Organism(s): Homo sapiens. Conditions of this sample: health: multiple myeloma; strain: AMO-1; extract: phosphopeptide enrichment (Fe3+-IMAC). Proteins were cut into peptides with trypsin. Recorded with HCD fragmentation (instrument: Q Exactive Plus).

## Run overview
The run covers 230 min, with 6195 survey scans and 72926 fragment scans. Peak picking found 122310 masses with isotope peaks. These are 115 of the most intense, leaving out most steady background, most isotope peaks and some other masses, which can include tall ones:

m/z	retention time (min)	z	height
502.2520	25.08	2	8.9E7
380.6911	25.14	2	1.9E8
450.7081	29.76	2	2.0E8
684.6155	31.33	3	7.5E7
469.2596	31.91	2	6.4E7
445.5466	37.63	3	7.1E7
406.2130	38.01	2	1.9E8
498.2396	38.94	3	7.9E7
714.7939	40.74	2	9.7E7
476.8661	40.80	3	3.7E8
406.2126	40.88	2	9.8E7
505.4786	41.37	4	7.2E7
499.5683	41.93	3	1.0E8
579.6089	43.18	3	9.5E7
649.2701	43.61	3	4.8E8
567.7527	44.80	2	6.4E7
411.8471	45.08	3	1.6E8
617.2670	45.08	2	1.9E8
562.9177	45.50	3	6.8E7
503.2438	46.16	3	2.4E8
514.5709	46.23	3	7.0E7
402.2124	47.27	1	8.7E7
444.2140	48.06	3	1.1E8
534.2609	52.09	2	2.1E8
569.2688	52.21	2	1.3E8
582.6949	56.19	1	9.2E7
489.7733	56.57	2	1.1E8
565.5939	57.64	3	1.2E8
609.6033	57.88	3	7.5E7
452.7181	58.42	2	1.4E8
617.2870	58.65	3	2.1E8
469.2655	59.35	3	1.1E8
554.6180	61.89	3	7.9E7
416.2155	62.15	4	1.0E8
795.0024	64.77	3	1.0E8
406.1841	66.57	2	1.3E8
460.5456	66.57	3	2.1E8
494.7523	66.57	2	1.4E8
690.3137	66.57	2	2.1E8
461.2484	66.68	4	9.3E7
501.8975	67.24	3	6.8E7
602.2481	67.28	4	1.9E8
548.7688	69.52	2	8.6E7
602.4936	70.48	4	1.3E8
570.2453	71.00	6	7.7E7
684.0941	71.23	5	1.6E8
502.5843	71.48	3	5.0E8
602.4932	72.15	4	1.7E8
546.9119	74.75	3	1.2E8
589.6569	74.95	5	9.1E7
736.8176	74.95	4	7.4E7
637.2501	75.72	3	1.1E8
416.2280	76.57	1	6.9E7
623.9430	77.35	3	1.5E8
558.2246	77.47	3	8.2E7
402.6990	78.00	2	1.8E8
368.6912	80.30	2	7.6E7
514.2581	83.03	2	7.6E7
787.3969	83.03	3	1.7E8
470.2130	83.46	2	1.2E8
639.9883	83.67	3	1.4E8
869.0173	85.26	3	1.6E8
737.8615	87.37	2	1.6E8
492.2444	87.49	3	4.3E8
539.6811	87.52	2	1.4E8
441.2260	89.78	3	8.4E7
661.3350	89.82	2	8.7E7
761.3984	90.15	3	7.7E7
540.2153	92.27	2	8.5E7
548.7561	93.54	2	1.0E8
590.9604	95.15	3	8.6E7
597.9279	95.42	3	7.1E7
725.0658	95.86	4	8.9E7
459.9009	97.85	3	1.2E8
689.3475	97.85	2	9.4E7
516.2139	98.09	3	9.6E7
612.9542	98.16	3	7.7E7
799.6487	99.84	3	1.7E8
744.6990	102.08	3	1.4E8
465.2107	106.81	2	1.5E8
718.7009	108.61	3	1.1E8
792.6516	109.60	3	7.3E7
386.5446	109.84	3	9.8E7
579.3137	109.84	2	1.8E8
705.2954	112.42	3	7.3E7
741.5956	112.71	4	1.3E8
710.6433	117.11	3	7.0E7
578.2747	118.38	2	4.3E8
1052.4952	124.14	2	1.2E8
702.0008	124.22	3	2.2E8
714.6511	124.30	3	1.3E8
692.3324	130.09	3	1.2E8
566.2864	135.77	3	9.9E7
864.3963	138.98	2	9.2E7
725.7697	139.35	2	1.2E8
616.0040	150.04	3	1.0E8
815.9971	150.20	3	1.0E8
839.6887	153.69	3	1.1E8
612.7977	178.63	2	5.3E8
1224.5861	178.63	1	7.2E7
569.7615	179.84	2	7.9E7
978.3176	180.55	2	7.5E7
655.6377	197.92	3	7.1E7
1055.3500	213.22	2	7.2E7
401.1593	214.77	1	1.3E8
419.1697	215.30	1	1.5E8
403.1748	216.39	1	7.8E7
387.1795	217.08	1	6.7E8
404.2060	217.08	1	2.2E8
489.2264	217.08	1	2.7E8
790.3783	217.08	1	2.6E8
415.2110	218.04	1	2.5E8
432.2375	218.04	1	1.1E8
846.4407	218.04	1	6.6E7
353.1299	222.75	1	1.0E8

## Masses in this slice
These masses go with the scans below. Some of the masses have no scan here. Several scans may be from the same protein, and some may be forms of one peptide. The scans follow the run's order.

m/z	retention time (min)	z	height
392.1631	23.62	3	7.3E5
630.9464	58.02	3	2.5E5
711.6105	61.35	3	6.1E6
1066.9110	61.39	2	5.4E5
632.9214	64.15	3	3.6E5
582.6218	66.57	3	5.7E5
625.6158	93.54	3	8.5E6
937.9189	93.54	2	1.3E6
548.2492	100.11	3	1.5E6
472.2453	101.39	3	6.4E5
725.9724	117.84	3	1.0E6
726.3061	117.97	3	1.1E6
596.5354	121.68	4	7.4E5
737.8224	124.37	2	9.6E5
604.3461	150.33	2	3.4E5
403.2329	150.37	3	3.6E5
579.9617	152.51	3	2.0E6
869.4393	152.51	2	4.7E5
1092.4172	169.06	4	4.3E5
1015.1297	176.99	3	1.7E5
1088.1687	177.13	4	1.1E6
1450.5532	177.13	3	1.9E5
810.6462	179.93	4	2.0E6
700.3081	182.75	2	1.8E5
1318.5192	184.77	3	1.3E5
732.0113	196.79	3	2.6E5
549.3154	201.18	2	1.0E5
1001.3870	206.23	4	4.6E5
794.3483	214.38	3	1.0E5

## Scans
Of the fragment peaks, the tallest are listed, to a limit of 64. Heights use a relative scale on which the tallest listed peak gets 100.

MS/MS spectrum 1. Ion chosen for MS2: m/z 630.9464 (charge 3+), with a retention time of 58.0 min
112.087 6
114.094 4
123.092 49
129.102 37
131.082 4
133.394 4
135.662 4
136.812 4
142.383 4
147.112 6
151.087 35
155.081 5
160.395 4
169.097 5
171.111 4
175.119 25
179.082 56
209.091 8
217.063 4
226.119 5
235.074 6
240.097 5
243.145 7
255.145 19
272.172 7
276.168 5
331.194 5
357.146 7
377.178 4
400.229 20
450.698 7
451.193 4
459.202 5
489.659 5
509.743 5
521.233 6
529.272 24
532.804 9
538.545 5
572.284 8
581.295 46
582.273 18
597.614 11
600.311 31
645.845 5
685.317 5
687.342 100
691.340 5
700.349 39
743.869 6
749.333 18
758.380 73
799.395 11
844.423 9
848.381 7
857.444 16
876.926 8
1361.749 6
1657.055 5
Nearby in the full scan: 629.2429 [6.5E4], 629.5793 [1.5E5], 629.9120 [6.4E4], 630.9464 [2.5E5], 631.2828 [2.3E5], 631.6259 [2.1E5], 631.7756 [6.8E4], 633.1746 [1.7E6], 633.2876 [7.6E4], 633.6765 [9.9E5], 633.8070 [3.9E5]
Explained peaks: 175.119: y1, 272.172: y2, 400.229: y3, 529.272: y4, 600.311: y5, 687.342: y6, 758.380: y7, 857.444: y8, 243.145: b2, 357.146: b6^2, 255.145: y2-17, 226.119: b2-17, 112.087: Imm-R-17
Top candidate: NKTS[+79.9663]TTSSM[+15.9949]VASAEQPR
Estimated probability: 30%
Could also be: NKT[+79.9663]STTSSM[+15.9949]VASAEQPR (confidence 20%); NKTST[+79.9663]TSSM[+15.9949]VASAEQPR (confidence 15%); NKTSTTS[+79.9663]SM[+15.9949]VASAEQPR (confidence 10%); other (confidence 25%)
Protein: Protein phosphatase inhibitor 2 (PPP1R2, P41236) (or a close relative), if the peptide is right

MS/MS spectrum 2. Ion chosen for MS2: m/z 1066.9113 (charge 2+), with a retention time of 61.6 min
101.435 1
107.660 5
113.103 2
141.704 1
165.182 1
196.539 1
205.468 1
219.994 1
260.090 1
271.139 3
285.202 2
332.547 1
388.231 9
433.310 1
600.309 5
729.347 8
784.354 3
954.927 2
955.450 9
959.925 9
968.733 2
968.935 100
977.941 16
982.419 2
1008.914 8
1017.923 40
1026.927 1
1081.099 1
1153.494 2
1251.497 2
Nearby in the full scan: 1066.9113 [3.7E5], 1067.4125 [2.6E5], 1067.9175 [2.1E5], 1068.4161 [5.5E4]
Explained peaks: 388.231: y3, 729.347: y6, 955.450: y8, 1251.497: y10, 285.202: b2, 600.309: b5, 1153.494: y10-98, 784.354: b7-98, 1017.923: prec-98^2
Top candidate: RKAEDS[+79.9663]DS[+79.9663]EPEPEDNVR
Estimated probability: 90%
Could also be: none in contention
Protein: 5'-3' exoribonuclease 2 (XRN2, Q9H0D6)

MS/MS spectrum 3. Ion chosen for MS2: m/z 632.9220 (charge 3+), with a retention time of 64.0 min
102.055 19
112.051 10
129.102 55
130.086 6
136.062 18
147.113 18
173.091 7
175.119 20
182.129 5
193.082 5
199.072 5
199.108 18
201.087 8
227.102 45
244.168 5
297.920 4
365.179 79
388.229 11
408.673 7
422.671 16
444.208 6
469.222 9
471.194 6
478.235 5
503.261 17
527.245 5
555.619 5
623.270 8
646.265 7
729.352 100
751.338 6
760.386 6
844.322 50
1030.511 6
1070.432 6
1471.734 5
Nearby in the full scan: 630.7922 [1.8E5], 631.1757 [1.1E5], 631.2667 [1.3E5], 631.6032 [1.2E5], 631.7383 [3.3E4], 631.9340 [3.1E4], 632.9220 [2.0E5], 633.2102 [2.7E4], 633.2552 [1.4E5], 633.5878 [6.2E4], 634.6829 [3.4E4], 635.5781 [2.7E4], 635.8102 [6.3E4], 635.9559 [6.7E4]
Explained peaks: 175.119: y1, 388.229: y3, 503.261: y4, 729.352: y6, 365.179: y6^2, 444.208: b4, 646.265: b6, 469.222: y8-18^2, 182.129: b2-18, 844.322: b8-98, 422.671: b8-98^2, 471.194: b9-98^2, 1070.432: b10-98, 173.091: internal-AE-28, 199.108: internal-EP-28, 201.087: internal-AE, 227.102: internal-EP, 102.055: Imm-E
Top candidate: KAEDSDS[+79.9663]EPEPEDNVR
Estimated probability: 90%
Could also be: KAEDS[+79.9663]DSEPEPEDNVR (confidence 5%)
Protein: 5'-3' exoribonuclease 2 (XRN2, Q9H0D6)

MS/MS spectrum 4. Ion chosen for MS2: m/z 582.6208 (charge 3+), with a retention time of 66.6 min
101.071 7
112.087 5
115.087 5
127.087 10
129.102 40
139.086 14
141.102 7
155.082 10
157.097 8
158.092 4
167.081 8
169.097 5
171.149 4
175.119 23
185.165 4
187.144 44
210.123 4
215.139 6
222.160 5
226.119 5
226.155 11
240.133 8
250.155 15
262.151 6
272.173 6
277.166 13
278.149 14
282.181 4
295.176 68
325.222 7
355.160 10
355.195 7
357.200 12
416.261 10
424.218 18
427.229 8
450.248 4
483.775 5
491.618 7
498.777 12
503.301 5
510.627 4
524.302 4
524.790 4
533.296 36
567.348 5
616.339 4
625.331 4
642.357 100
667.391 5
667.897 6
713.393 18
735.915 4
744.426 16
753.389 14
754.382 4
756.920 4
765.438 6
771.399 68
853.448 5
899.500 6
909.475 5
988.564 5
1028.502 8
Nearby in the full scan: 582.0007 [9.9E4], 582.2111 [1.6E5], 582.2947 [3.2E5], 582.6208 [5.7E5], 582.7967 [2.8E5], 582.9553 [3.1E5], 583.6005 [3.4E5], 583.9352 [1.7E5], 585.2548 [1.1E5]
Explained peaks: 175.119: y1, 272.173: y2, 642.357: y5, 899.500: y8, 450.248: y8^2, 158.092: y1-17, 625.331: y5-17, 533.296: b4-18, 355.160: internal-QEP, 101.071: Imm-Q, 112.087: Imm-R-17
Top candidate: RRTHS[+79.9663]EGSLLQEPR
Estimated probability: 55%
Could also be: RRT[+79.9663]HSEGSLLQEPR (confidence 25%); RRTHSEGS[+79.9663]LLQEPR (confidence 10%)
Protein: Regulator of G-protein signaling 3 (RGS3, P49796)

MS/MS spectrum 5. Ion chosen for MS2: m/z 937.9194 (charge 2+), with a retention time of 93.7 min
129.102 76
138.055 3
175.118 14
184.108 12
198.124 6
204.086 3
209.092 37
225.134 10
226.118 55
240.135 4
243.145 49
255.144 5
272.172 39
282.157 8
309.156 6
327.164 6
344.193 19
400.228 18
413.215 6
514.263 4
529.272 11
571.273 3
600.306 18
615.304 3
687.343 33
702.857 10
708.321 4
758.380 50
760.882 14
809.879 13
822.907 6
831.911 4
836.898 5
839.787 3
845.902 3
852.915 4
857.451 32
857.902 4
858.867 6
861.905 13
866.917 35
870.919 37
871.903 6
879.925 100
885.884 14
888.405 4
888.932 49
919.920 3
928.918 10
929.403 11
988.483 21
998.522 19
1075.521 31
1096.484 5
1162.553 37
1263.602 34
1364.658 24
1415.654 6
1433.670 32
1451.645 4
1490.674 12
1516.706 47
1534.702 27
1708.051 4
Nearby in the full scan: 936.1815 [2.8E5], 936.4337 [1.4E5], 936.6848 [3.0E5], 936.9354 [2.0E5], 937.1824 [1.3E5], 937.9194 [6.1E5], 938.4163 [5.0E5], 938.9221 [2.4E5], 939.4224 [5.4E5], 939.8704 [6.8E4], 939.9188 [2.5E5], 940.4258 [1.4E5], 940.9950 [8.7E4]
Explained peaks: 175.118: y1, 272.172: y2, 400.228: y3, 529.272: y4, 600.306: y5, 687.343: y6, 758.380: y7, 857.451: y8, 988.483: y9, 1075.521: y10, 1162.553: y11, 1263.602: y12, 1364.658: y13, 243.145: b2, 344.193: b3, 255.144: y2-17, 1433.670: y14-98, 1534.702: y15-98, 831.911: y16-98^2, 871.903: y16-18^2, 225.134: b2-18, 226.118: b2-17, 327.164: b3-17, 413.215: b4-98, 514.263: b5-98, 615.304: b6-98, 888.932: prec-98^2, 928.918: prec-18^2, 929.403: prec-17^2
Top candidate: NKTS[+79.9663]TTSSMVASAEQPR
Estimated probability: 98%
Could also be: none in contention
Protein: Protein phosphatase inhibitor 2 (PPP1R2, P41236) (or a close relative)

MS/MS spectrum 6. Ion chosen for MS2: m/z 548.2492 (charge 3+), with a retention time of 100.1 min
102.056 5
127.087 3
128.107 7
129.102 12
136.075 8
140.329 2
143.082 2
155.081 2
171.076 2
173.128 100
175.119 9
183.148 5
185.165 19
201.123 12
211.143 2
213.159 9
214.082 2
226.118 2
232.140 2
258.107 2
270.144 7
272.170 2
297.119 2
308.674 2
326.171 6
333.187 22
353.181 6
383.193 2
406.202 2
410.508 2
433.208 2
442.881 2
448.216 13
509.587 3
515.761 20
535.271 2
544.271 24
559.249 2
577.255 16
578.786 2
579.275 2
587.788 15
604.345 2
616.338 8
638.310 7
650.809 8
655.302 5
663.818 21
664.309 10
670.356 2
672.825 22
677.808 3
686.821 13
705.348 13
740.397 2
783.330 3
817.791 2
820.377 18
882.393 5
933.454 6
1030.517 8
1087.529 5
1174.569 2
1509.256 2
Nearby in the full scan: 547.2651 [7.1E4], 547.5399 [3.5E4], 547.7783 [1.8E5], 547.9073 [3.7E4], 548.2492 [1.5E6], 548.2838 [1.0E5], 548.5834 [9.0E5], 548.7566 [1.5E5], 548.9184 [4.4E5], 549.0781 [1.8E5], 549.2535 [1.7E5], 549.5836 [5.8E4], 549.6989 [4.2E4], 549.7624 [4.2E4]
Explained peaks: 175.119: y1, 232.140: y2, 333.187: y3, 448.216: y4, 577.255: y5, 705.348: y6, 353.181: y6^2, 820.377: y7, 933.454: y8, 1030.517: y9, 515.761: y9^2, 1087.529: y10, 544.271: y10^2, 1174.569: y11, 587.788: y11^2, 638.310: y12^2, 201.123: b2, 559.249: y5-18, 535.271: y10-18^2, 578.786: y11-18^2, 579.275: y11-17^2, 672.825: y13-98^2, 270.144: b3-98, 173.128: a2, 127.087: internal-GP-28, 155.081: internal-GP, 183.148: internal-PL-28, 211.143: internal-PL, 326.171: internal-PLD, 383.193: internal-GPLD, 102.056: Imm-E
Top candidate: SIS[+79.9663]TSGPLDKEDTGR
Estimated probability: 98%
Could also be: none in contention
Protein: C-myc promoter-binding protein (DENND4A, Q7Z401)

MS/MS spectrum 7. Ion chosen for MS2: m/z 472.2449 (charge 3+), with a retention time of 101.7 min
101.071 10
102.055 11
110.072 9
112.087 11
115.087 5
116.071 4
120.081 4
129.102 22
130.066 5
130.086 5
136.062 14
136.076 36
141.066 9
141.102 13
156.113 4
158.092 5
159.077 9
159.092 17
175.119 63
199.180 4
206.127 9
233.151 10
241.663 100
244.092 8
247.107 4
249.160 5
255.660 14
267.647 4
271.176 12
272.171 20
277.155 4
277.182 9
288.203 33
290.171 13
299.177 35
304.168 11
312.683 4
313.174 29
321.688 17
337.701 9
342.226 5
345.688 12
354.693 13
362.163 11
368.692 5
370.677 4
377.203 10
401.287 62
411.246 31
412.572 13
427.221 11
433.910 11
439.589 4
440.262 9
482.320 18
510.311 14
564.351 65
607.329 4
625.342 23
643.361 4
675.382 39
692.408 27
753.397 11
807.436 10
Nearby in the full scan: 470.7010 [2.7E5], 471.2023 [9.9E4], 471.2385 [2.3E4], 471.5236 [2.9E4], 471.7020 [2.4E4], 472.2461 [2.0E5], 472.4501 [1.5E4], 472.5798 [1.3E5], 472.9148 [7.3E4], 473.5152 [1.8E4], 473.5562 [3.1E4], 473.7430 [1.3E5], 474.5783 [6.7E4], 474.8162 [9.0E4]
Explained peaks: 175.119: y1, 288.203: y2, 401.287: y3, 564.351: y4, 692.408: y5, 807.436: y6, 342.226: b3, 362.163: b6^2, 158.092: y1-17, 271.176: y2-17, 675.382: y5-17, 411.246: b4-98, 206.127: b4-98^2, 510.311: b5-98, 255.660: b5-98^2, 625.342: b6-98, 313.174: b6-98^2, 753.397: b7-98, 377.203: b7-98^2, 439.589: prec-98^3, 244.092: internal-DQ, 249.160: internal-YL-28, 277.155: internal-YL, 101.071: Imm-Q, 112.087: Imm-R-17, 136.076: Imm-Y
Top candidate: RKGS[+79.9663]VDQYLLR
Estimated probability: 99%
Could also be: none in contention
Protein: E3 ubiquitin-protein ligase RNF169 (RNF169, Q8NCN4)

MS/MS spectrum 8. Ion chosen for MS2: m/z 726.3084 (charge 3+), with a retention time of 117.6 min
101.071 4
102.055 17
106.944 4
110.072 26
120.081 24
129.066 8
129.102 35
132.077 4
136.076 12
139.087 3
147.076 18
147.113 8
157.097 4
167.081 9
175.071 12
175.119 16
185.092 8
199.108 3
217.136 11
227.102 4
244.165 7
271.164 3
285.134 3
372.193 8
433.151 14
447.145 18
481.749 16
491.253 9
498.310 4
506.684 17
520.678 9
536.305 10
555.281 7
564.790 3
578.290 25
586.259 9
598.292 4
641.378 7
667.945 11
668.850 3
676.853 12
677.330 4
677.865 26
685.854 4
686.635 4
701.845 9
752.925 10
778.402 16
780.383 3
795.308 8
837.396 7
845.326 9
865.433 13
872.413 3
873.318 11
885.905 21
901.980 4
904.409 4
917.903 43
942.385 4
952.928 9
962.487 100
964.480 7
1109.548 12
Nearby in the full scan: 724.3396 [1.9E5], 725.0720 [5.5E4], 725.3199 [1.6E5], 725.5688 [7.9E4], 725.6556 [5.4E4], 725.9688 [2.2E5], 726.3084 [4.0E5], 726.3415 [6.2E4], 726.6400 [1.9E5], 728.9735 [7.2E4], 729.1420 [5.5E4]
Explained peaks: 175.119: y1, 491.253: y4, 578.290: y5, 778.402: y7, 865.433: y8, 962.487: y9, 481.749: y9^2, 1109.548: y10, 555.281: y10^2, 667.945: y17^3, 175.071: b2, 147.076: a2, 101.071: Imm-Q, 102.055: Imm-E, 110.072: Imm-H, 120.081: Imm-F
Top candidate: SSPS[+79.9663]TENM[+15.9949]HFPSSISSQTR via the M+1 peak
Estimated probability: 45%
Could also be: SSPST[+79.9663]ENM[+15.9949]HFPSSISSQTR via the M+1 peak (confidence 25%); SS[+79.9663]PSTENM[+15.9949]HFPSSISSQTR via the M+1 peak (confidence 15%); other (confidence 15%)
Protein: C-myc promoter-binding protein (DENND4A, Q7Z401)

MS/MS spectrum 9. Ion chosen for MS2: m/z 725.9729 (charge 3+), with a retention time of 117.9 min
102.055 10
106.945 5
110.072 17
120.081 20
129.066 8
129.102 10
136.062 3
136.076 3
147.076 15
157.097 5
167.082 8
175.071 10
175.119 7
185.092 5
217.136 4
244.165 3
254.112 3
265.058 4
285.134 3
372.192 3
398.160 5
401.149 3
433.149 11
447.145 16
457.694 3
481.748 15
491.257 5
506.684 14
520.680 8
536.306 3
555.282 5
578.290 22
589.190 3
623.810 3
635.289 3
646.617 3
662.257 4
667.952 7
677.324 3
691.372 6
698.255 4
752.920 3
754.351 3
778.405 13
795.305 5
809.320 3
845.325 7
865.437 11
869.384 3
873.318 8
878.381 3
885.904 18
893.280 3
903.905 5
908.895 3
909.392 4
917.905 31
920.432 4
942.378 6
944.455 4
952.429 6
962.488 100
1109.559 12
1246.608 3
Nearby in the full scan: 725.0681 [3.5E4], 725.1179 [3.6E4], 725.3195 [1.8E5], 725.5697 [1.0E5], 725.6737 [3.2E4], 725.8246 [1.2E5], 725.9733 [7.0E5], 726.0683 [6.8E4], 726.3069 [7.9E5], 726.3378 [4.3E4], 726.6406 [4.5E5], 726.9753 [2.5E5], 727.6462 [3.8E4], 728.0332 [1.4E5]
Explained peaks: 175.119: y1, 491.257: y4, 578.290: y5, 691.372: y6, 778.405: y7, 865.437: y8, 962.488: y9, 481.748: y9^2, 1109.559: y10, 555.282: y10^2, 1246.608: y11, 623.810: y11^2, 754.351: y13^2, 667.952: y17^3, 175.071: b2, 903.905: y16-98^2, 254.112: b3-18, 147.076: a2, 157.097: internal-SP-28, 167.082: internal-SP-18, 185.092: internal-SP, 265.058: internal-PS[+79.9663], 285.134: internal-HF, 102.055: Imm-E, 110.072: Imm-H, 120.081: Imm-F
Top candidate: SSPS[+79.9663]TENM[+15.9949]HFPSSISSQTR
Estimated probability: 65%
Could also be: SSPST[+79.9663]ENM[+15.9949]HFPSSISSQTR (confidence 30%)
Protein: C-myc promoter-binding protein (DENND4A, Q7Z401)

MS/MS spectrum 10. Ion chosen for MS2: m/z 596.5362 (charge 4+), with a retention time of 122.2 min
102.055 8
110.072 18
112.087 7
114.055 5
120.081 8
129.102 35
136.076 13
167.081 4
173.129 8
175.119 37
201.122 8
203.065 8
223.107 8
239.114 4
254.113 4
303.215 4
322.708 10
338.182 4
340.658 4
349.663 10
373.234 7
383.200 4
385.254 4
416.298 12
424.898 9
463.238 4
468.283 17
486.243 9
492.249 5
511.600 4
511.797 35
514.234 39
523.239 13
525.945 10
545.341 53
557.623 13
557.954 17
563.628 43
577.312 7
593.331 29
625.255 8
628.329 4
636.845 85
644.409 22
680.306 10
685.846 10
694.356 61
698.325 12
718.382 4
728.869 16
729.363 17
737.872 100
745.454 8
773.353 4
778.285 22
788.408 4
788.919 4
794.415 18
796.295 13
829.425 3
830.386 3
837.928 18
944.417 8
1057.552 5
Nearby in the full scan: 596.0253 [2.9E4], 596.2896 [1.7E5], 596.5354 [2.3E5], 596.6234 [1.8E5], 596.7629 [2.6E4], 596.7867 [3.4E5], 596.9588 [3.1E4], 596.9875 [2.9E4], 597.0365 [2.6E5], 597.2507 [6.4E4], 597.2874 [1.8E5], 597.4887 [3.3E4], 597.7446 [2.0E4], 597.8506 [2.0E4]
Explained peaks: 175.119: y1, 385.254: y3, 468.283: y8^2, 511.797: y9^2, 593.331: y10^2, 636.845: y11^2, 424.898: y11^3, 694.356: y12^2, 463.238: y12^3, 737.872: y13^2, 492.249: y13^3, 794.415: y14^2, 837.928: y15^2, 223.107: b4^2, 796.295: b7, 628.329: y11-17^2, 685.846: y12-17^2, 728.869: y13-18^2, 729.363: y13-17^2, 829.425: y15-17^2, 514.234: b5-98, 698.325: b7-98, 778.285: b7-18, 349.663: b7-98^2, 173.129: internal-SL-28, 201.122: internal-SL, 203.065: internal-SD, 338.182: internal-SHL, 110.072: Imm-H, 112.087: Imm-R-17, 136.076: Imm-Y
Top candidate: NSRSS[+79.9663]PSLSDSYSHLSGRPIR
Estimated probability: 65%
Could also be: NSRS[+79.9663]SPSLSDSYSHLSGRPIR (confidence 15%); NS[+79.9663]RSSPSLSDSYSHLSGRPIR (confidence 15%)
Protein: GRB10-interacting GYF protein 1 (GIGYF1, O75420)

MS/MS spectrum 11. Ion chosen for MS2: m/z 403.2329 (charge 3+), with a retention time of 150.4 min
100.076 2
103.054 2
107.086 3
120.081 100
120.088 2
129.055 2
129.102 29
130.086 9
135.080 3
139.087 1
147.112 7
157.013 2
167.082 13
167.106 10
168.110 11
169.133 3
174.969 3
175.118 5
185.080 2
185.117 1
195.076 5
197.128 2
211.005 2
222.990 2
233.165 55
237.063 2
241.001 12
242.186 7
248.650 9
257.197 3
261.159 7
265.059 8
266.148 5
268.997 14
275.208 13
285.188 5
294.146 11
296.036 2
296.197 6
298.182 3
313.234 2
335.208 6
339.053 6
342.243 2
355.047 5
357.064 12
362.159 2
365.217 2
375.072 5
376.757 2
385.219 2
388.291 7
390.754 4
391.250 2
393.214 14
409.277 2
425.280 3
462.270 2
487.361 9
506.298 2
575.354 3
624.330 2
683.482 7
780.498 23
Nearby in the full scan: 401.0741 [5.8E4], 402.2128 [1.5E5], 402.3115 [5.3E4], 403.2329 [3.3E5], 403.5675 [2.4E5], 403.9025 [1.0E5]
Explained peaks: 147.112: y1, 275.208: y2, 388.291: y3, 487.361: y4, 683.482: y6, 342.243: y6^2, 261.159: b2, 129.102: y1-18, 130.086: y1-17, 257.197: y2-18, 376.757: y7-98^2, 425.280: y8-98^2, 233.165: a2, 169.133: internal-PV-28, 197.128: internal-PV, 237.063: internal-PS[+79.9663]-28, 242.186: internal-IK, 265.059: internal-PS[+79.9663], 296.197: internal-PVV, 409.277: internal-PVVI, 120.081: Imm-F
Top candidate: FLPS[+79.9663]PVVIKK
Estimated probability: 99%
Could also be: none in contention
Protein: Cullin-3 (CUL3, Q13618)

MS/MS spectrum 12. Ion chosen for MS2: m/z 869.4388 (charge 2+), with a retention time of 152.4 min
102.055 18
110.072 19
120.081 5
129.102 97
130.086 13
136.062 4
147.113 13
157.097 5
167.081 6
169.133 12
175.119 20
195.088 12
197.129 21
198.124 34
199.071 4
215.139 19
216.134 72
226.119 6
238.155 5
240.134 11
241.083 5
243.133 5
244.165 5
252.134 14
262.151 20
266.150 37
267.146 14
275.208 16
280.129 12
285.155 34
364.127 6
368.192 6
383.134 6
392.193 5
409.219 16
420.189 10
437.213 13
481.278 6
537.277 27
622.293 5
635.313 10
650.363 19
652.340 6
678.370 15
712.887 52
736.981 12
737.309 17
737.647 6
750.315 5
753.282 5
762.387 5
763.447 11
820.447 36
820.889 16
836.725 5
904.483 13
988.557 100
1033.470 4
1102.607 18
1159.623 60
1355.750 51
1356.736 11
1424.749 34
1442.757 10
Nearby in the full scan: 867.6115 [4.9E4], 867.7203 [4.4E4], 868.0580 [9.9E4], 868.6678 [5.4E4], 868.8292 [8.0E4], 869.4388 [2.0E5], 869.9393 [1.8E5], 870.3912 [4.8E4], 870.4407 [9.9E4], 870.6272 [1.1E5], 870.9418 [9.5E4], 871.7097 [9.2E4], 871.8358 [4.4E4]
Explained peaks: 175.119: y1, 262.151: y2, 409.219: y3, 537.277: y4, 650.363: y5, 763.447: y6, 988.557: y8, 1102.607: y9, 1159.623: y10, 1355.750: y12, 678.370: y12^2, 216.134: b2, 383.134: b3, 750.315: b7, 392.193: y3-17, 712.887: y13-98^2, 198.124: b2-18, 285.155: b3-98, 481.278: b5-98, 652.340: b7-98, 820.447: prec-98^2, 129.102: internal-VG-28, 157.097: internal-VG, 169.133: internal-PV-28, 197.129: internal-PV, 226.119: internal-PQ, 364.127: internal-S[+79.9663]PV, 368.192: internal-PVGN, 120.081: Imm-F
Top candidate: SKS[+79.9663]PVGNPQLIQFSR
Estimated probability: 99%
Could also be: none in contention
Protein: Meiosis regulator and mRNA stability factor 1 (MARF1, Q9Y4F3)

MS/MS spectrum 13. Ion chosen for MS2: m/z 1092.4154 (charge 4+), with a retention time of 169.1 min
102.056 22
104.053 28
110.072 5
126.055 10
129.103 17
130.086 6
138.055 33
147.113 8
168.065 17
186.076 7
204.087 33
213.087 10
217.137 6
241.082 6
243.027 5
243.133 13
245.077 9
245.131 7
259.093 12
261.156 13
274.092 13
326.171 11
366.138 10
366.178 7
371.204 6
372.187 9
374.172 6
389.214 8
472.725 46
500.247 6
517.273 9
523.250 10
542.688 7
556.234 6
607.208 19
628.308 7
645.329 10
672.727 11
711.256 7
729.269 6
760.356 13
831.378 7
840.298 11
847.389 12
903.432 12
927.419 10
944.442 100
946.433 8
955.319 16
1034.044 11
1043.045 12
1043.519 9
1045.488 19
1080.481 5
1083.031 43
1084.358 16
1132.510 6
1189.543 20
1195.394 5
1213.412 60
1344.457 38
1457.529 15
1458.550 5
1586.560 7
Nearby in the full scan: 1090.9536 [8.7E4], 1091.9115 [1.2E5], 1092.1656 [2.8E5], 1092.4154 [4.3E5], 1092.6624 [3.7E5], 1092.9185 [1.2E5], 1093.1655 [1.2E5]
Explained peaks: 147.113: y1, 261.156: y2, 389.214: y3, 517.273: y4, 645.329: y5, 760.356: y6, 847.389: y7, 944.442: y8, 472.725: y8^2, 1045.488: y9, 523.250: y9^2, 1132.510: y10, 1189.543: y11, 366.178: b3, 711.256: b6, 840.298: b7, 955.319: b8, 1084.358: b9, 542.688: b9^2, 1213.412: b10, 607.208: b10^2, 1344.457: b11, 672.727: b11^2, 1457.529: b12, 729.269: b12^2, 1586.560: b13, 129.103: y1-18, 130.086: y1-17, 371.204: y3-18, 372.187: y3-17, 500.247: y4-17, 628.308: y5-17, 927.419: y8-17, 1195.394: b10-18, 217.137: internal-ML-28, 241.082: internal-EE-18, 243.133: internal-LE, 245.077: internal-DE, 245.131: internal-ML, 259.093: internal-EE, 374.172: internal-EML, 556.234: internal-PSDQQ, 102.056: Imm-E, 104.053: Imm-M, 110.072: Imm-H
Top candidate: DLHDDDEDEEMLETADGES[+79.9663]M[+15.9949]NTEESNQGSTPSDQQQNK via the M+2 peak
Estimated probability: 35%
Could also be: DLHDDDEDEEMLETADGESM[+15.9949]NTEES[+79.9663]NQGSTPSDQQQNK via the M+2 peak (confidence 30%); DLHDDDEDEEMLET[+79.9663]ADGESM[+15.9949]NTEESNQGSTPSDQQQNK via the M+2 peak (confidence 15%); DLHDDDEDEEMLETADGESM[+15.9949]NT[+79.9663]EESNQGSTPSDQQQNK via the M+2 peak (confidence 15%)
Protein: Protein phosphatase inhibitor 2 (PPP1R2, P41236) (or a close relative)

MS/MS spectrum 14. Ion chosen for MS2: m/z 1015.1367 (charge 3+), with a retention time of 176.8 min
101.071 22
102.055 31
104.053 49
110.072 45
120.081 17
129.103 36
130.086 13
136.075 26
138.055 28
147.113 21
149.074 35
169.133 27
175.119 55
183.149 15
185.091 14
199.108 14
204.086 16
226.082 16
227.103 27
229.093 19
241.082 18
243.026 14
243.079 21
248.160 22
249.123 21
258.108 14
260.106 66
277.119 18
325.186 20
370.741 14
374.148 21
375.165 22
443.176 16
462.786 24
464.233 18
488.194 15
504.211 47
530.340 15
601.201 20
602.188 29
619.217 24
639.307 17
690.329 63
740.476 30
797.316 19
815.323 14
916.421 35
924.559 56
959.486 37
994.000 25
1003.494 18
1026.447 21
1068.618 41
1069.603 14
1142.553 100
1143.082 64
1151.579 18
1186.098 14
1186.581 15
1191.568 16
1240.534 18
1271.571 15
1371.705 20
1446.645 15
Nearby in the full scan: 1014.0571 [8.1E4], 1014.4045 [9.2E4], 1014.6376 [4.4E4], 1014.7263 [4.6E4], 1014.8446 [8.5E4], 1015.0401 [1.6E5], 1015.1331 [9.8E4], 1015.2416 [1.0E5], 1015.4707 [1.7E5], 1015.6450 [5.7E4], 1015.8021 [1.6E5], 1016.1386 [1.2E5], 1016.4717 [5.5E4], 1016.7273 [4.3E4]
Explained peaks: 175.119: y1, 530.340: y5, 740.476: y7, 370.741: y7^2, 924.559: y9, 462.786: y9^2, 1068.618: y11, 959.486: y19^2, 1191.568: y23^2, 260.106: b2, 374.148: b3, 488.194: b4, 994.000: y20-98^2, 1186.098: y24-98^2, 243.079: b2-17, 325.186: internal-PLGG, 101.071: Imm-Q, 104.053: Imm-M, 120.081: Imm-F
Top candidate: MQNNSSPSIS[+79.9663]PNTSFTSDGSPSPLGGIKR
Estimated probability: 80%
Could also be: other (confidence 20%)
Protein: 5'-3' exoribonuclease 2 (XRN2, Q9H0D6), if the peptide is right

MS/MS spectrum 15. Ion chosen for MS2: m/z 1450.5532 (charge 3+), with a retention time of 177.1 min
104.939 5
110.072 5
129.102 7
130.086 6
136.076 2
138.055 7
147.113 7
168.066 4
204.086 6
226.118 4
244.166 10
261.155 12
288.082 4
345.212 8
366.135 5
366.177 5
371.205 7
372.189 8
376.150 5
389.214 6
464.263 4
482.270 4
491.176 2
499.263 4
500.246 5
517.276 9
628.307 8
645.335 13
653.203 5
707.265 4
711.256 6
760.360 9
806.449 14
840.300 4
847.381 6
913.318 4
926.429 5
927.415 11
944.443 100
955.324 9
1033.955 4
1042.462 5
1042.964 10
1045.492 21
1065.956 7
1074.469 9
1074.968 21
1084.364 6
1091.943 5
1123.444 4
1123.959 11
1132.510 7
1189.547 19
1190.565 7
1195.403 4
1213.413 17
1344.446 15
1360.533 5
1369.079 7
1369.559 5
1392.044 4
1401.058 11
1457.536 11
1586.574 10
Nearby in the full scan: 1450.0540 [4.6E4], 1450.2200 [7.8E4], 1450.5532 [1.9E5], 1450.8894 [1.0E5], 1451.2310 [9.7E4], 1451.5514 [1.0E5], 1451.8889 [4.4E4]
Explained peaks: 147.113: y1, 261.155: y2, 389.214: y3, 517.276: y4, 645.335: y5, 760.360: y6, 847.381: y7, 944.443: y8, 1045.492: y9, 1132.510: y10, 1189.547: y11, 366.177: b3, 711.256: b6, 840.300: b7, 955.324: b8, 1084.364: b9, 1213.413: b10, 1344.446: b11, 1457.536: b12, 1586.574: b13, 129.102: y1-18, 130.086: y1-17, 371.205: y3-18, 372.189: y3-17, 499.263: y4-18, 500.246: y4-17, 628.307: y5-17, 926.429: y8-18, 927.415: y8-17, 1195.403: b10-18, 110.072: Imm-H
Top candidate: DLHDDDEDEEMLETADGESMNTEES[+79.9663]NQGSTPSDQQQNK via the M+1 peak
Estimated probability: 45%
Could also be: DLHDDDEDEEMLETADGES[+79.9663]MNTEESNQGSTPSDQQQNK via the M+1 peak (confidence 20%); DLHDDDEDEEMLETADGESMNT[+79.9663]EESNQGSTPSDQQQNK via the M+1 peak (confidence 10%); DLHDDDEDEEMLET[+79.9663]ADGESMNTEESNQGSTPSDQQQNK via the M+1 peak (confidence 10%)
Protein: Protein phosphatase inhibitor 2 (PPP1R2, P41236) (or a close relative)

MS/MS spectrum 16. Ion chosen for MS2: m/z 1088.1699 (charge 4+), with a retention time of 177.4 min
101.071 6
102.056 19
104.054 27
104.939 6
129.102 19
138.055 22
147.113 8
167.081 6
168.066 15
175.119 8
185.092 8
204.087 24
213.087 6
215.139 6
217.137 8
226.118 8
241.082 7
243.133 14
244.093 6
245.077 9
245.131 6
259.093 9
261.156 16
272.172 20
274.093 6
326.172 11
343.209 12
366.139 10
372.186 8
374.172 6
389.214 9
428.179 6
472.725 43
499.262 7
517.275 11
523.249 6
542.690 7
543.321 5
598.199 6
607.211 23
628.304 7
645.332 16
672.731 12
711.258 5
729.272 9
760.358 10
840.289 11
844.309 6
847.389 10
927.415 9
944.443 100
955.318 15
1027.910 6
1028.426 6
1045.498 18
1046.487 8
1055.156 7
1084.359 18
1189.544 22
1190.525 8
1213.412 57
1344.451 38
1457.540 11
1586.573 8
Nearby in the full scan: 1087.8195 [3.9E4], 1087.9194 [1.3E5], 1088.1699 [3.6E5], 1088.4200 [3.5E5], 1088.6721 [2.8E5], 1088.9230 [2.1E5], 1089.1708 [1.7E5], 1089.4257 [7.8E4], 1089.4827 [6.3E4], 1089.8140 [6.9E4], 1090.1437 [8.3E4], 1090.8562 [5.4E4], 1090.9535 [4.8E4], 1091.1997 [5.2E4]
Explained peaks: 147.113: y1, 261.156: y2, 389.214: y3, 517.275: y4, 645.332: y5, 760.358: y6, 847.389: y7, 944.443: y8, 472.725: y8^2, 1045.498: y9, 523.249: y9^2, 1189.544: y11, 711.258: b6, 955.318: b8, 1084.359: b9, 542.690: b9^2, 1213.412: b10, 607.211: b10^2, 1344.451: b11, 672.731: b11^2, 1457.540: b12, 729.272: b12^2, 1586.573: b13, 844.309: b14^2, 129.102: y1-18, 372.186: y3-17, 499.262: y4-18, 628.304: y5-17, 927.415: y8-17, 598.199: b10-18^2, 167.081: internal-PS-18, 185.092: internal-PS, 215.139: internal-LE-28, 217.137: internal-ML-28, 241.082: internal-EE-18, 243.133: internal-LE, 244.093: internal-DQ, 245.077: internal-DE, 245.131: internal-ML, 259.093: internal-EE, 374.172: internal-EML, 428.179: internal-PSDQ, 101.071: Imm-Q, 102.056: Imm-E, 104.054: Imm-M
Top candidate: DLHDDDEDEEMLETADGES[+79.9663]MNTEESNQGSTPSDQQQNK via the M+1 peak
Estimated probability: 40%
Could also be: DLHDDDEDEEMLETADGESMNTEES[+79.9663]NQGSTPSDQQQNK via the M+1 peak (confidence 30%); DLHDDDEDEEMLETADGESMNT[+79.9663]EESNQGSTPSDQQQNK via the M+1 peak (confidence 15%); DLHDDDEDEEMLET[+79.9663]ADGESMNTEESNQGSTPSDQQQNK via the M+1 peak (confidence 5%)
Protein: Protein phosphatase inhibitor 2 (PPP1R2, P41236) (or a close relative)

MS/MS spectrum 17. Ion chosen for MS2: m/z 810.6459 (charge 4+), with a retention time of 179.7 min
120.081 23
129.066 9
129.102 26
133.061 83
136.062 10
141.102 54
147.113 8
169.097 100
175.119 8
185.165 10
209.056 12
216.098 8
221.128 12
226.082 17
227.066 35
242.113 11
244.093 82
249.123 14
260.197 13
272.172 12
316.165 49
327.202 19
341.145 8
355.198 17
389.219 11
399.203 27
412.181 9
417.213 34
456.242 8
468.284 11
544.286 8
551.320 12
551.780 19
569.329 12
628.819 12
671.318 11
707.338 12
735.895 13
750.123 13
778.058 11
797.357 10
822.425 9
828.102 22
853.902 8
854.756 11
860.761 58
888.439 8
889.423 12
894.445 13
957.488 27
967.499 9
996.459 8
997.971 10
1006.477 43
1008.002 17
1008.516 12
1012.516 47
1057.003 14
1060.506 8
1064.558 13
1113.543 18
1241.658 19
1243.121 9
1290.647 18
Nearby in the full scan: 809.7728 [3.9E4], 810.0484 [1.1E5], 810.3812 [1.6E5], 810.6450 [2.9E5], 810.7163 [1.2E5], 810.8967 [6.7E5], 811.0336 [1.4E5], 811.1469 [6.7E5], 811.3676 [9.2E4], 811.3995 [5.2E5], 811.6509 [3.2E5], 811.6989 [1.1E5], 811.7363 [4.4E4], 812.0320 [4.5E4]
Explained peaks: 175.119: y1, 272.172: y2, 544.286: y5, 1012.516: y10, 797.357: y15^2, 853.902: y16^2, 889.423: y17^2, 1006.477: y19^2, 671.318: y19^3, 1057.003: y20^2, 1113.543: y21^2, 1290.647: y25^2, 860.761: y25^3, 894.445: y26^3, 244.093: b2, 341.145: b3, 412.181: b4, 957.488: y19-98^2, 997.971: y19-17^2, 1008.002: y20-98^2, 1064.558: y21-98^2, 1241.658: y25-98^2, 226.082: b2-18, 227.066: b2-17, 216.098: a2, 141.102: internal-PA-28, 169.097: internal-PA, 221.128: internal-FT-28, 242.113: internal-PSG, 249.123: internal-FT, 316.165: internal-PAF, 355.198: internal-PSGI, 417.213: internal-PAFT, 468.284: internal-PSGIL, 569.329: internal-PSGILT, 120.081: Imm-F
Top candidate: DQPAFTPSGILTPHALGSRNS[+79.9663]PGSQVASNPR
Estimated probability: 80%
Could also be: DQPAFTPSGILTPHALGS[+79.9663]RNSPGSQVASNPR (confidence 15%)
Protein: 5'-3' exoribonuclease 2 (XRN2, Q9H0D6)

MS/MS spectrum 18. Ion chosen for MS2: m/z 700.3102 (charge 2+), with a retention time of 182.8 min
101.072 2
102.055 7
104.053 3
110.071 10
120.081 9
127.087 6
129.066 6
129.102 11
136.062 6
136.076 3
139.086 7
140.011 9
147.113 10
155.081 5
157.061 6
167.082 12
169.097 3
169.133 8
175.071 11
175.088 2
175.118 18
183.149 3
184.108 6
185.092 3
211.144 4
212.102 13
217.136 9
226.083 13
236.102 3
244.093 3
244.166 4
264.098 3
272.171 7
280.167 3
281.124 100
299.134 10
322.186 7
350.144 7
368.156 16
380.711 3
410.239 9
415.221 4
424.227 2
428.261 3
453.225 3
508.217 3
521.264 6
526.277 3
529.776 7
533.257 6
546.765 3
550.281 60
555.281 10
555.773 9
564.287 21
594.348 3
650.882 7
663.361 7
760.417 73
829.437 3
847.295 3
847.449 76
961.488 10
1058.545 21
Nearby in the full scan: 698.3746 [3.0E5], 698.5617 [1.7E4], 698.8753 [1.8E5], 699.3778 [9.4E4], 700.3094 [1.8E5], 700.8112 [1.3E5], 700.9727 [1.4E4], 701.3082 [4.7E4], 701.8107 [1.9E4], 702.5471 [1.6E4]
Explained peaks: 175.118: y1, 322.186: y2, 453.225: y3, 550.281: y4, 663.361: y5, 760.417: y6, 380.711: y6^2, 847.449: y7, 424.227: y7^2, 961.488: y8, 1058.545: y9, 529.776: y9^2, 175.071: b2, 533.257: y4-17, 829.437: y7-18, 415.221: y7-18^2, 521.264: y9-17^2, 564.287: y10-98^2, 157.061: b2-18, 244.093: b3-98, 167.082: internal-SP-18, 183.149: internal-PL-28, 184.108: internal-PN-28, 185.092: internal-SP, 211.144: internal-PL, 212.102: internal-PN, 281.124: internal-PNS-18, 299.134: internal-PNS, 104.053: Imm-M, 120.081: Imm-F
Top candidate: SSS[+79.9663]PNSPLPMFR
Estimated probability: 99%
Could also be: none in contention
Protein: C-myc promoter-binding protein (DENND4A, Q7Z401)

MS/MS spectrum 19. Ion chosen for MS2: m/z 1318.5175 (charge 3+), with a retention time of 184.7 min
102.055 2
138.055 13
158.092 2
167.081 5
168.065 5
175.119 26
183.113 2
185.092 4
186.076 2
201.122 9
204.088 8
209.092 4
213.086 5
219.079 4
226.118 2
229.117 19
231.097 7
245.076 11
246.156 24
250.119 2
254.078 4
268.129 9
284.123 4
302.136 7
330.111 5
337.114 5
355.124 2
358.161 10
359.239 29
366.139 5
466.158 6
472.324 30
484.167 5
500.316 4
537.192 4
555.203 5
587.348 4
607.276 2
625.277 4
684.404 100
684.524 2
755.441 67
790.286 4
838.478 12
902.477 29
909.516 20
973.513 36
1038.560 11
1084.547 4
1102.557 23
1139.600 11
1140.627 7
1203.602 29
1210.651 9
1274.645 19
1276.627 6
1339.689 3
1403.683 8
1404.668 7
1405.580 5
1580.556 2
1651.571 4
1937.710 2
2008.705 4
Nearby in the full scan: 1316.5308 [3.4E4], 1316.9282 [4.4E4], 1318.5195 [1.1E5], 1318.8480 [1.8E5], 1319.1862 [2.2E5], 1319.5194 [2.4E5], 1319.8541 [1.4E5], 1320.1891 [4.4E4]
Explained peaks: 175.119: y1, 246.156: y2, 359.239: y3, 472.324: y4, 587.348: y5, 684.404: y6, 755.441: y7, 902.477: y8, 973.513: y9, 1102.557: y10, 1203.602: y11, 1274.645: y12, 1403.683: y13, 229.117: b2, 358.161: b3, 1405.580: b12, 158.092: y1-17, 838.478: y8-64, 909.516: y9-64, 1038.560: y10-64, 1084.547: y10-18, 1139.600: y11-64, 1339.689: y13-64, 625.277: b6-18, 201.122: a2, 167.081: internal-PS-18, 185.092: internal-PS, 213.086: internal-PD, 219.079: internal-AM[+15.9949], 231.097: internal-TE, 245.076: internal-DE, 284.123: internal-APD, 302.136: internal-TEA, 102.055: Imm-E
Top candidate: IDEPSTPYHSM[+15.9949]MGDDEDAC[+57.0215]S[+79.9663]DTEATEAM[+15.9949]APDILAR
Estimated probability: 35%
Could also be: IDEPSTPYHSMM[+15.9949]GDDEDAC[+57.0215]S[+79.9663]DTEATEAM[+15.9949]APDILAR (confidence 30%); IDEPSTPYHSM[+15.9949]MGDDEDAC[+57.0215]SDT[+79.9663]EATEAM[+15.9949]APDILAR (confidence 10%); IDEPST[+79.9663]PYHSM[+15.9949]MGDDEDAC[+57.0215]SDTEATEAM[+15.9949]APDILAR (confidence 5%); other (confidence 20%)
Protein: Protein phosphatase inhibitor 2 (PPP1R2, P41236), if the peptide is right

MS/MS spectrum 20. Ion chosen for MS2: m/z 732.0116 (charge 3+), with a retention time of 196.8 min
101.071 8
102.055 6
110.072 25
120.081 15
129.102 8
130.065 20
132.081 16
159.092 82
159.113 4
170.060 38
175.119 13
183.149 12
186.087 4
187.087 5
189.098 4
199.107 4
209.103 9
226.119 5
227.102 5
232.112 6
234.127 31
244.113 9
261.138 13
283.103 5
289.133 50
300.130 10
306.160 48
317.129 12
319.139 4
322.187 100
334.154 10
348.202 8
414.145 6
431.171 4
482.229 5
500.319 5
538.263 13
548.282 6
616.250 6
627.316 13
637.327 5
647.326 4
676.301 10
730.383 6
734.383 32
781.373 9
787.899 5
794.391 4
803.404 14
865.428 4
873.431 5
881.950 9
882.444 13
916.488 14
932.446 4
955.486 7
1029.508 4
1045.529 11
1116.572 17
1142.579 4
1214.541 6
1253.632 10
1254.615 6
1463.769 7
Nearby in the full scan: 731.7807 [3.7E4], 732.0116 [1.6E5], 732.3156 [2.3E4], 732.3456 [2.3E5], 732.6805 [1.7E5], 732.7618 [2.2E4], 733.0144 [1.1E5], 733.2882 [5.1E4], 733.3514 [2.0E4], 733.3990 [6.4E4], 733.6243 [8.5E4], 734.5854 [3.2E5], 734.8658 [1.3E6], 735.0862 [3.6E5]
Explained peaks: 175.119: y1, 322.187: y2, 538.263: y4, 637.327: y5, 734.383: y6, 1214.541: y10, 676.301: y11^2, 781.373: y13^2, 334.154: b2, 647.326: b11^2, 803.404: y7-98, 916.488: y8-98, 1045.529: y9-98, 1116.572: y10-98, 1253.632: y11-98, 627.316: y11-98^2, 1463.769: y13-98, 881.950: y16-98^2, 955.486: y17-98^2, 431.171: b3-17, 616.250: b5-17, 482.229: b8-17^2, 306.160: a2, 186.087: internal-GQ, 209.103: internal-HA, 226.119: internal-QP, 300.130: internal-NGQ, 319.139: internal-FNG, 348.202: internal-PIH, 548.282: internal-PIHAE, 101.071: Imm-Q, 102.055: Imm-E, 110.072: Imm-H, 120.081: Imm-F, 159.092: Imm-W, 882.444: y16-98^2 13C
Top candidate: WFNGQPIHAELS[+79.9663]PVTDFR
Estimated probability: 99%
Could also be: none in contention
Protein: Splicing factor U2AF 35 kDa subunit (U2AF1, Q01081)

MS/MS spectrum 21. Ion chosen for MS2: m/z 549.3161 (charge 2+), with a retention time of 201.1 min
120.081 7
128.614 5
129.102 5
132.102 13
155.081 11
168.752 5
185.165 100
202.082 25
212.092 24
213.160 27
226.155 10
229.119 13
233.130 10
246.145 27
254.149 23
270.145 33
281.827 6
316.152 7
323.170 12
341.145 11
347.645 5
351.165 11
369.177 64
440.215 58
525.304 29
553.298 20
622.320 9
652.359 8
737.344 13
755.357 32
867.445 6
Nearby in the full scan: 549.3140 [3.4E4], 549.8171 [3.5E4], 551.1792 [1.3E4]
Explained peaks: 132.102: y1, 246.145: y2, 213.160: b2, 652.359: b7, 229.119: y2-17, 316.152: y3-17, 867.445: y9-18, 185.165: a2, 254.149: internal-PGV, 369.177: internal-PGVD, 440.215: internal-PGVDA, 553.298: internal-PGVDAL
Top candidate: VLPGVDALSNI
Estimated probability: 80%
Could also be: other (confidence 20%)
Protein: Phosphoglycerate kinase 1 (PGK1, P00558), if the peptide is right

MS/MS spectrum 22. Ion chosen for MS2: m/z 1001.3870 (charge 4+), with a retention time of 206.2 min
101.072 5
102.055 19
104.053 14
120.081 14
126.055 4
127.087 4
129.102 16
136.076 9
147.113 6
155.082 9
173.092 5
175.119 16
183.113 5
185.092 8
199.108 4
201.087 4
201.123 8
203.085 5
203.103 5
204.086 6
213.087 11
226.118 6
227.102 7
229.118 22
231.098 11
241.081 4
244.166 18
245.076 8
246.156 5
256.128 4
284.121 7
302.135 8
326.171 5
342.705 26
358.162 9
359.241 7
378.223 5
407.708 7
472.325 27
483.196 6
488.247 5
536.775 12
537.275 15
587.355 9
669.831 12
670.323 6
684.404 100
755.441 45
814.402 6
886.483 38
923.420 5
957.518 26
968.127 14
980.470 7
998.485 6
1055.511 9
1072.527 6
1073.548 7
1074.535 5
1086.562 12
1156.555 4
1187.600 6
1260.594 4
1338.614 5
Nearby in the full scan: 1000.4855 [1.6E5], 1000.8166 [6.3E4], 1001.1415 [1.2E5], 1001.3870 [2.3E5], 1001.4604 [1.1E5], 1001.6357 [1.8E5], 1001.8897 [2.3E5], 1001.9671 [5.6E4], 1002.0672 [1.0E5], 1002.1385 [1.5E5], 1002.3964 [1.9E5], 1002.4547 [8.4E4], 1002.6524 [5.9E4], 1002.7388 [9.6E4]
Explained peaks: 175.119: y1, 246.156: y2, 359.241: y3, 472.325: y4, 587.355: y5, 684.404: y6, 342.705: y6^2, 755.441: y7, 378.223: y7^2, 886.483: y8, 957.518: y9, 1086.562: y10, 1187.600: y11, 229.118: b2, 358.162: b3, 201.123: a2, 155.082: internal-AT-18, 173.092: internal-AT, 185.092: internal-PS, 199.108: internal-EP-28, 201.087: internal-EA, 203.085: internal-AM, 203.103: internal-TE-28, 213.087: internal-PD, 227.102: internal-EP, 231.098: internal-TE, 245.076: internal-DE, 302.135: internal-TEA, 326.171: internal-PDI, 102.055: Imm-E, 104.053: Imm-M, 136.076: Imm-Y
Top candidate: IDEPST[+79.9663]PYHS[+79.9663]MMGDDEDAC[+57.0215]SDTEATEAMAPDILAR via the M+1 peak
Estimated probability: 20%
Could also be: IDEPS[+79.9663]T[+79.9663]PYHSMMGDDEDAC[+57.0215]SDTEATEAMAPDILAR via the M+1 peak (confidence 15%); IDEPS[+79.9663]TPYHS[+79.9663]MMGDDEDAC[+57.0215]SDTEATEAMAPDILAR via the M+1 peak (confidence 10%); IDEPST[+79.9663]PYHSMMGDDEDAC[+57.0215]S[+79.9663]DTEATEAMAPDILAR via the M+1 peak (confidence 5%); other (confidence 50%)
Protein: Protein phosphatase inhibitor 2 (PPP1R2, P41236), if the peptide is right

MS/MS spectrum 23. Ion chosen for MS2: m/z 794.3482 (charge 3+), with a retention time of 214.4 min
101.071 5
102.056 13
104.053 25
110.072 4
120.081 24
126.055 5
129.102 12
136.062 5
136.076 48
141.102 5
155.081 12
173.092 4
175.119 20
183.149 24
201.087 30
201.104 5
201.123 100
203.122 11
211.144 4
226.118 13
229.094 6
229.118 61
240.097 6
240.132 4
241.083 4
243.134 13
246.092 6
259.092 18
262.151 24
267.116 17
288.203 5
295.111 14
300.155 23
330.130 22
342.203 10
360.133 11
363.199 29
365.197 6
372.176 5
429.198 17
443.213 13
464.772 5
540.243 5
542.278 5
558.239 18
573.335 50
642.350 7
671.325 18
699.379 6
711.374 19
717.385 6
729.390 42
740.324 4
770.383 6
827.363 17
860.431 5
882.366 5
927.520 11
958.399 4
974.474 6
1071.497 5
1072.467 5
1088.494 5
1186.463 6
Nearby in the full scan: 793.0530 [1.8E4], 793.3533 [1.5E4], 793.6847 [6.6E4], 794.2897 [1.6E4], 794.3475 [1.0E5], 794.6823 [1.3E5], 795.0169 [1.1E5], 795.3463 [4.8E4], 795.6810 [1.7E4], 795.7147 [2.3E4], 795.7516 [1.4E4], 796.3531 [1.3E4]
Explained peaks: 175.119: y1, 262.151: y2, 363.199: y3, 573.335: y5, 740.324: y6, 827.363: y7, 958.399: y8, 229.118: b2, 300.155: b3, 429.198: b4, 558.239: b5, 671.325: b6, 770.383: b7, 642.350: y6-98, 729.390: y7-98, 365.197: y7-98^2, 860.431: y8-98, 974.474: y9-98, 201.123: a2, 173.092: internal-AE-28, 183.149: internal-PL-28, 201.087: internal-AE, 211.144: internal-PL, 229.094: internal-NN, 241.083: internal-EE-18, 243.134: internal-EI, 246.092: internal-MN, 259.092: internal-EE, 267.116: internal-MY-28, 295.111: internal-MY, 330.130: internal-AEE, 342.203: internal-EIV, 360.133: internal-MNN, 372.176: internal-EEI, 443.213: internal-LAEE, 102.056: Imm-E, 104.053: Imm-M, 136.076: Imm-Y
Top candidate: DLAEEIVMYMNNMSS[+79.9663]PLTSR
Estimated probability: 98%
Could also be: none in contention
Protein: C-myc promoter-binding protein (DENND4A, Q7Z401)

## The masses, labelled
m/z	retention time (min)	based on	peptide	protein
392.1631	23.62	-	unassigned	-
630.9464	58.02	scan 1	NKTS[+79.9663]TTSSM[+15.9949]VASAEQPR (only a guess)	PPP1R2 (or a close relative), if the peptide is right
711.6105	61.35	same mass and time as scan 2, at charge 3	RKAEDS[+79.9663]DS[+79.9663]EPEPEDNVR	XRN2
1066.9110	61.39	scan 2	RKAEDS[+79.9663]DS[+79.9663]EPEPEDNVR	XRN2
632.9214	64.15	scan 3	KAEDSDS[+79.9663]EPEPEDNVR (site uncertain)	XRN2
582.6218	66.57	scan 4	RRTHS[+79.9663]EGSLLQEPR (site uncertain)	RGS3
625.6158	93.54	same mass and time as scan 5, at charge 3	NKTS[+79.9663]TTSSMVASAEQPR	PPP1R2 (or a close relative)
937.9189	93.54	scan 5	NKTS[+79.9663]TTSSMVASAEQPR	PPP1R2 (or a close relative)
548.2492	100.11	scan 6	SIS[+79.9663]TSGPLDKEDTGR	DENND4A
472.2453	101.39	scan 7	RKGS[+79.9663]VDQYLLR	RNF169
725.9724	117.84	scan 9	SSPS[+79.9663]TENM[+15.9949]HFPSSISSQTR (site uncertain)	DENND4A
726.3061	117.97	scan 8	SSPS[+79.9663]TENM[+15.9949]HFPSSISSQTR via the M+1 peak (site uncertain)	DENND4A
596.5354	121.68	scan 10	NSRSS[+79.9663]PSLSDSYSHLSGRPIR (site uncertain)	GIGYF1
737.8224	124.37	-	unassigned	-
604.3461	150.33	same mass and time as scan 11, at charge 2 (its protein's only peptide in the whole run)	FLPS[+79.9663]PVVIKK	CUL3 (rests on one peptide)
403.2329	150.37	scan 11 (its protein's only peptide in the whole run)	FLPS[+79.9663]PVVIKK	CUL3 (rests on one peptide)
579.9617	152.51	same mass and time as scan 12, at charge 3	SKS[+79.9663]PVGNPQLIQFSR	MARF1
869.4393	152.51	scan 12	SKS[+79.9663]PVGNPQLIQFSR	MARF1
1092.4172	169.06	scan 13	DLHDDDEDEEMLETADGES[+79.9663]M[+15.9949]NTEESNQGSTPSDQQQNK via the M+2 peak (site uncertain)	PPP1R2 (or a close relative)
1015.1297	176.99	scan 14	MQNNSSPSIS[+79.9663]PNTSFTSDGSPSPLGGIKR (uncertain)	XRN2, if the peptide is right
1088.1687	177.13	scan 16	DLHDDDEDEEMLETADGES[+79.9663]MNTEESNQGSTPSDQQQNK via the M+1 peak (site uncertain)	PPP1R2 (or a close relative)
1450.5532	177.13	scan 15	DLHDDDEDEEMLETADGESMNTEES[+79.9663]NQGSTPSDQQQNK via the M+1 peak (site uncertain)	PPP1R2 (or a close relative)
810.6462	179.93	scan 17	DQPAFTPSGILTPHALGSRNS[+79.9663]PGSQVASNPR (site uncertain)	XRN2
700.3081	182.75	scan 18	SSS[+79.9663]PNSPLPMFR	DENND4A
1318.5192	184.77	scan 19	IDEPSTPYHSM[+15.9949]MGDDEDAC[+57.0215]S[+79.9663]DTEATEAM[+15.9949]APDILAR (only a guess)	PPP1R2, if the peptide is right
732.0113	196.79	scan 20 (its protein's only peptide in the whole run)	WFNGQPIHAELS[+79.9663]PVTDFR	U2AF1 (rests on one peptide)
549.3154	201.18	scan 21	VLPGVDALSNI (uncertain)	PGK1, if the peptide is right
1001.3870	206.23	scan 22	IDEPST[+79.9663]PYHS[+79.9663]MMGDDEDAC[+57.0215]SDTEATEAMAPDILAR via the M+1 peak (only a guess)	PPP1R2, if the peptide is right
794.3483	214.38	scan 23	DLAEEIVMYMNNMSS[+79.9663]PLTSR	DENND4A

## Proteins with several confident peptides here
- Scans 2, 3 and 17: 3 peptides of 5'-3' exoribonuclease 2 (XRN2, Q9H0D6). These scans cover residues 428-458 and 494-510 of its 950 residues. Scan 14 may belong here too.
- Scans 5, 13, 15 and 16: 2 peptides of Protein phosphatase inhibitor 2 (PPP1R2, P41236). These scans cover residues 17-33 and 164-201 of its 205 residues. Each could also come from a close relative. Scans 1, 19 and 22 may belong here too.
- Scans 6, 8, 9, 18 and 23: 4 peptides of C-myc promoter-binding protein (DENND4A, Q7Z401). These scans cover residues 726-737, 1203-1222, 1508-1526 and 1587-1601 of its 1863 residues.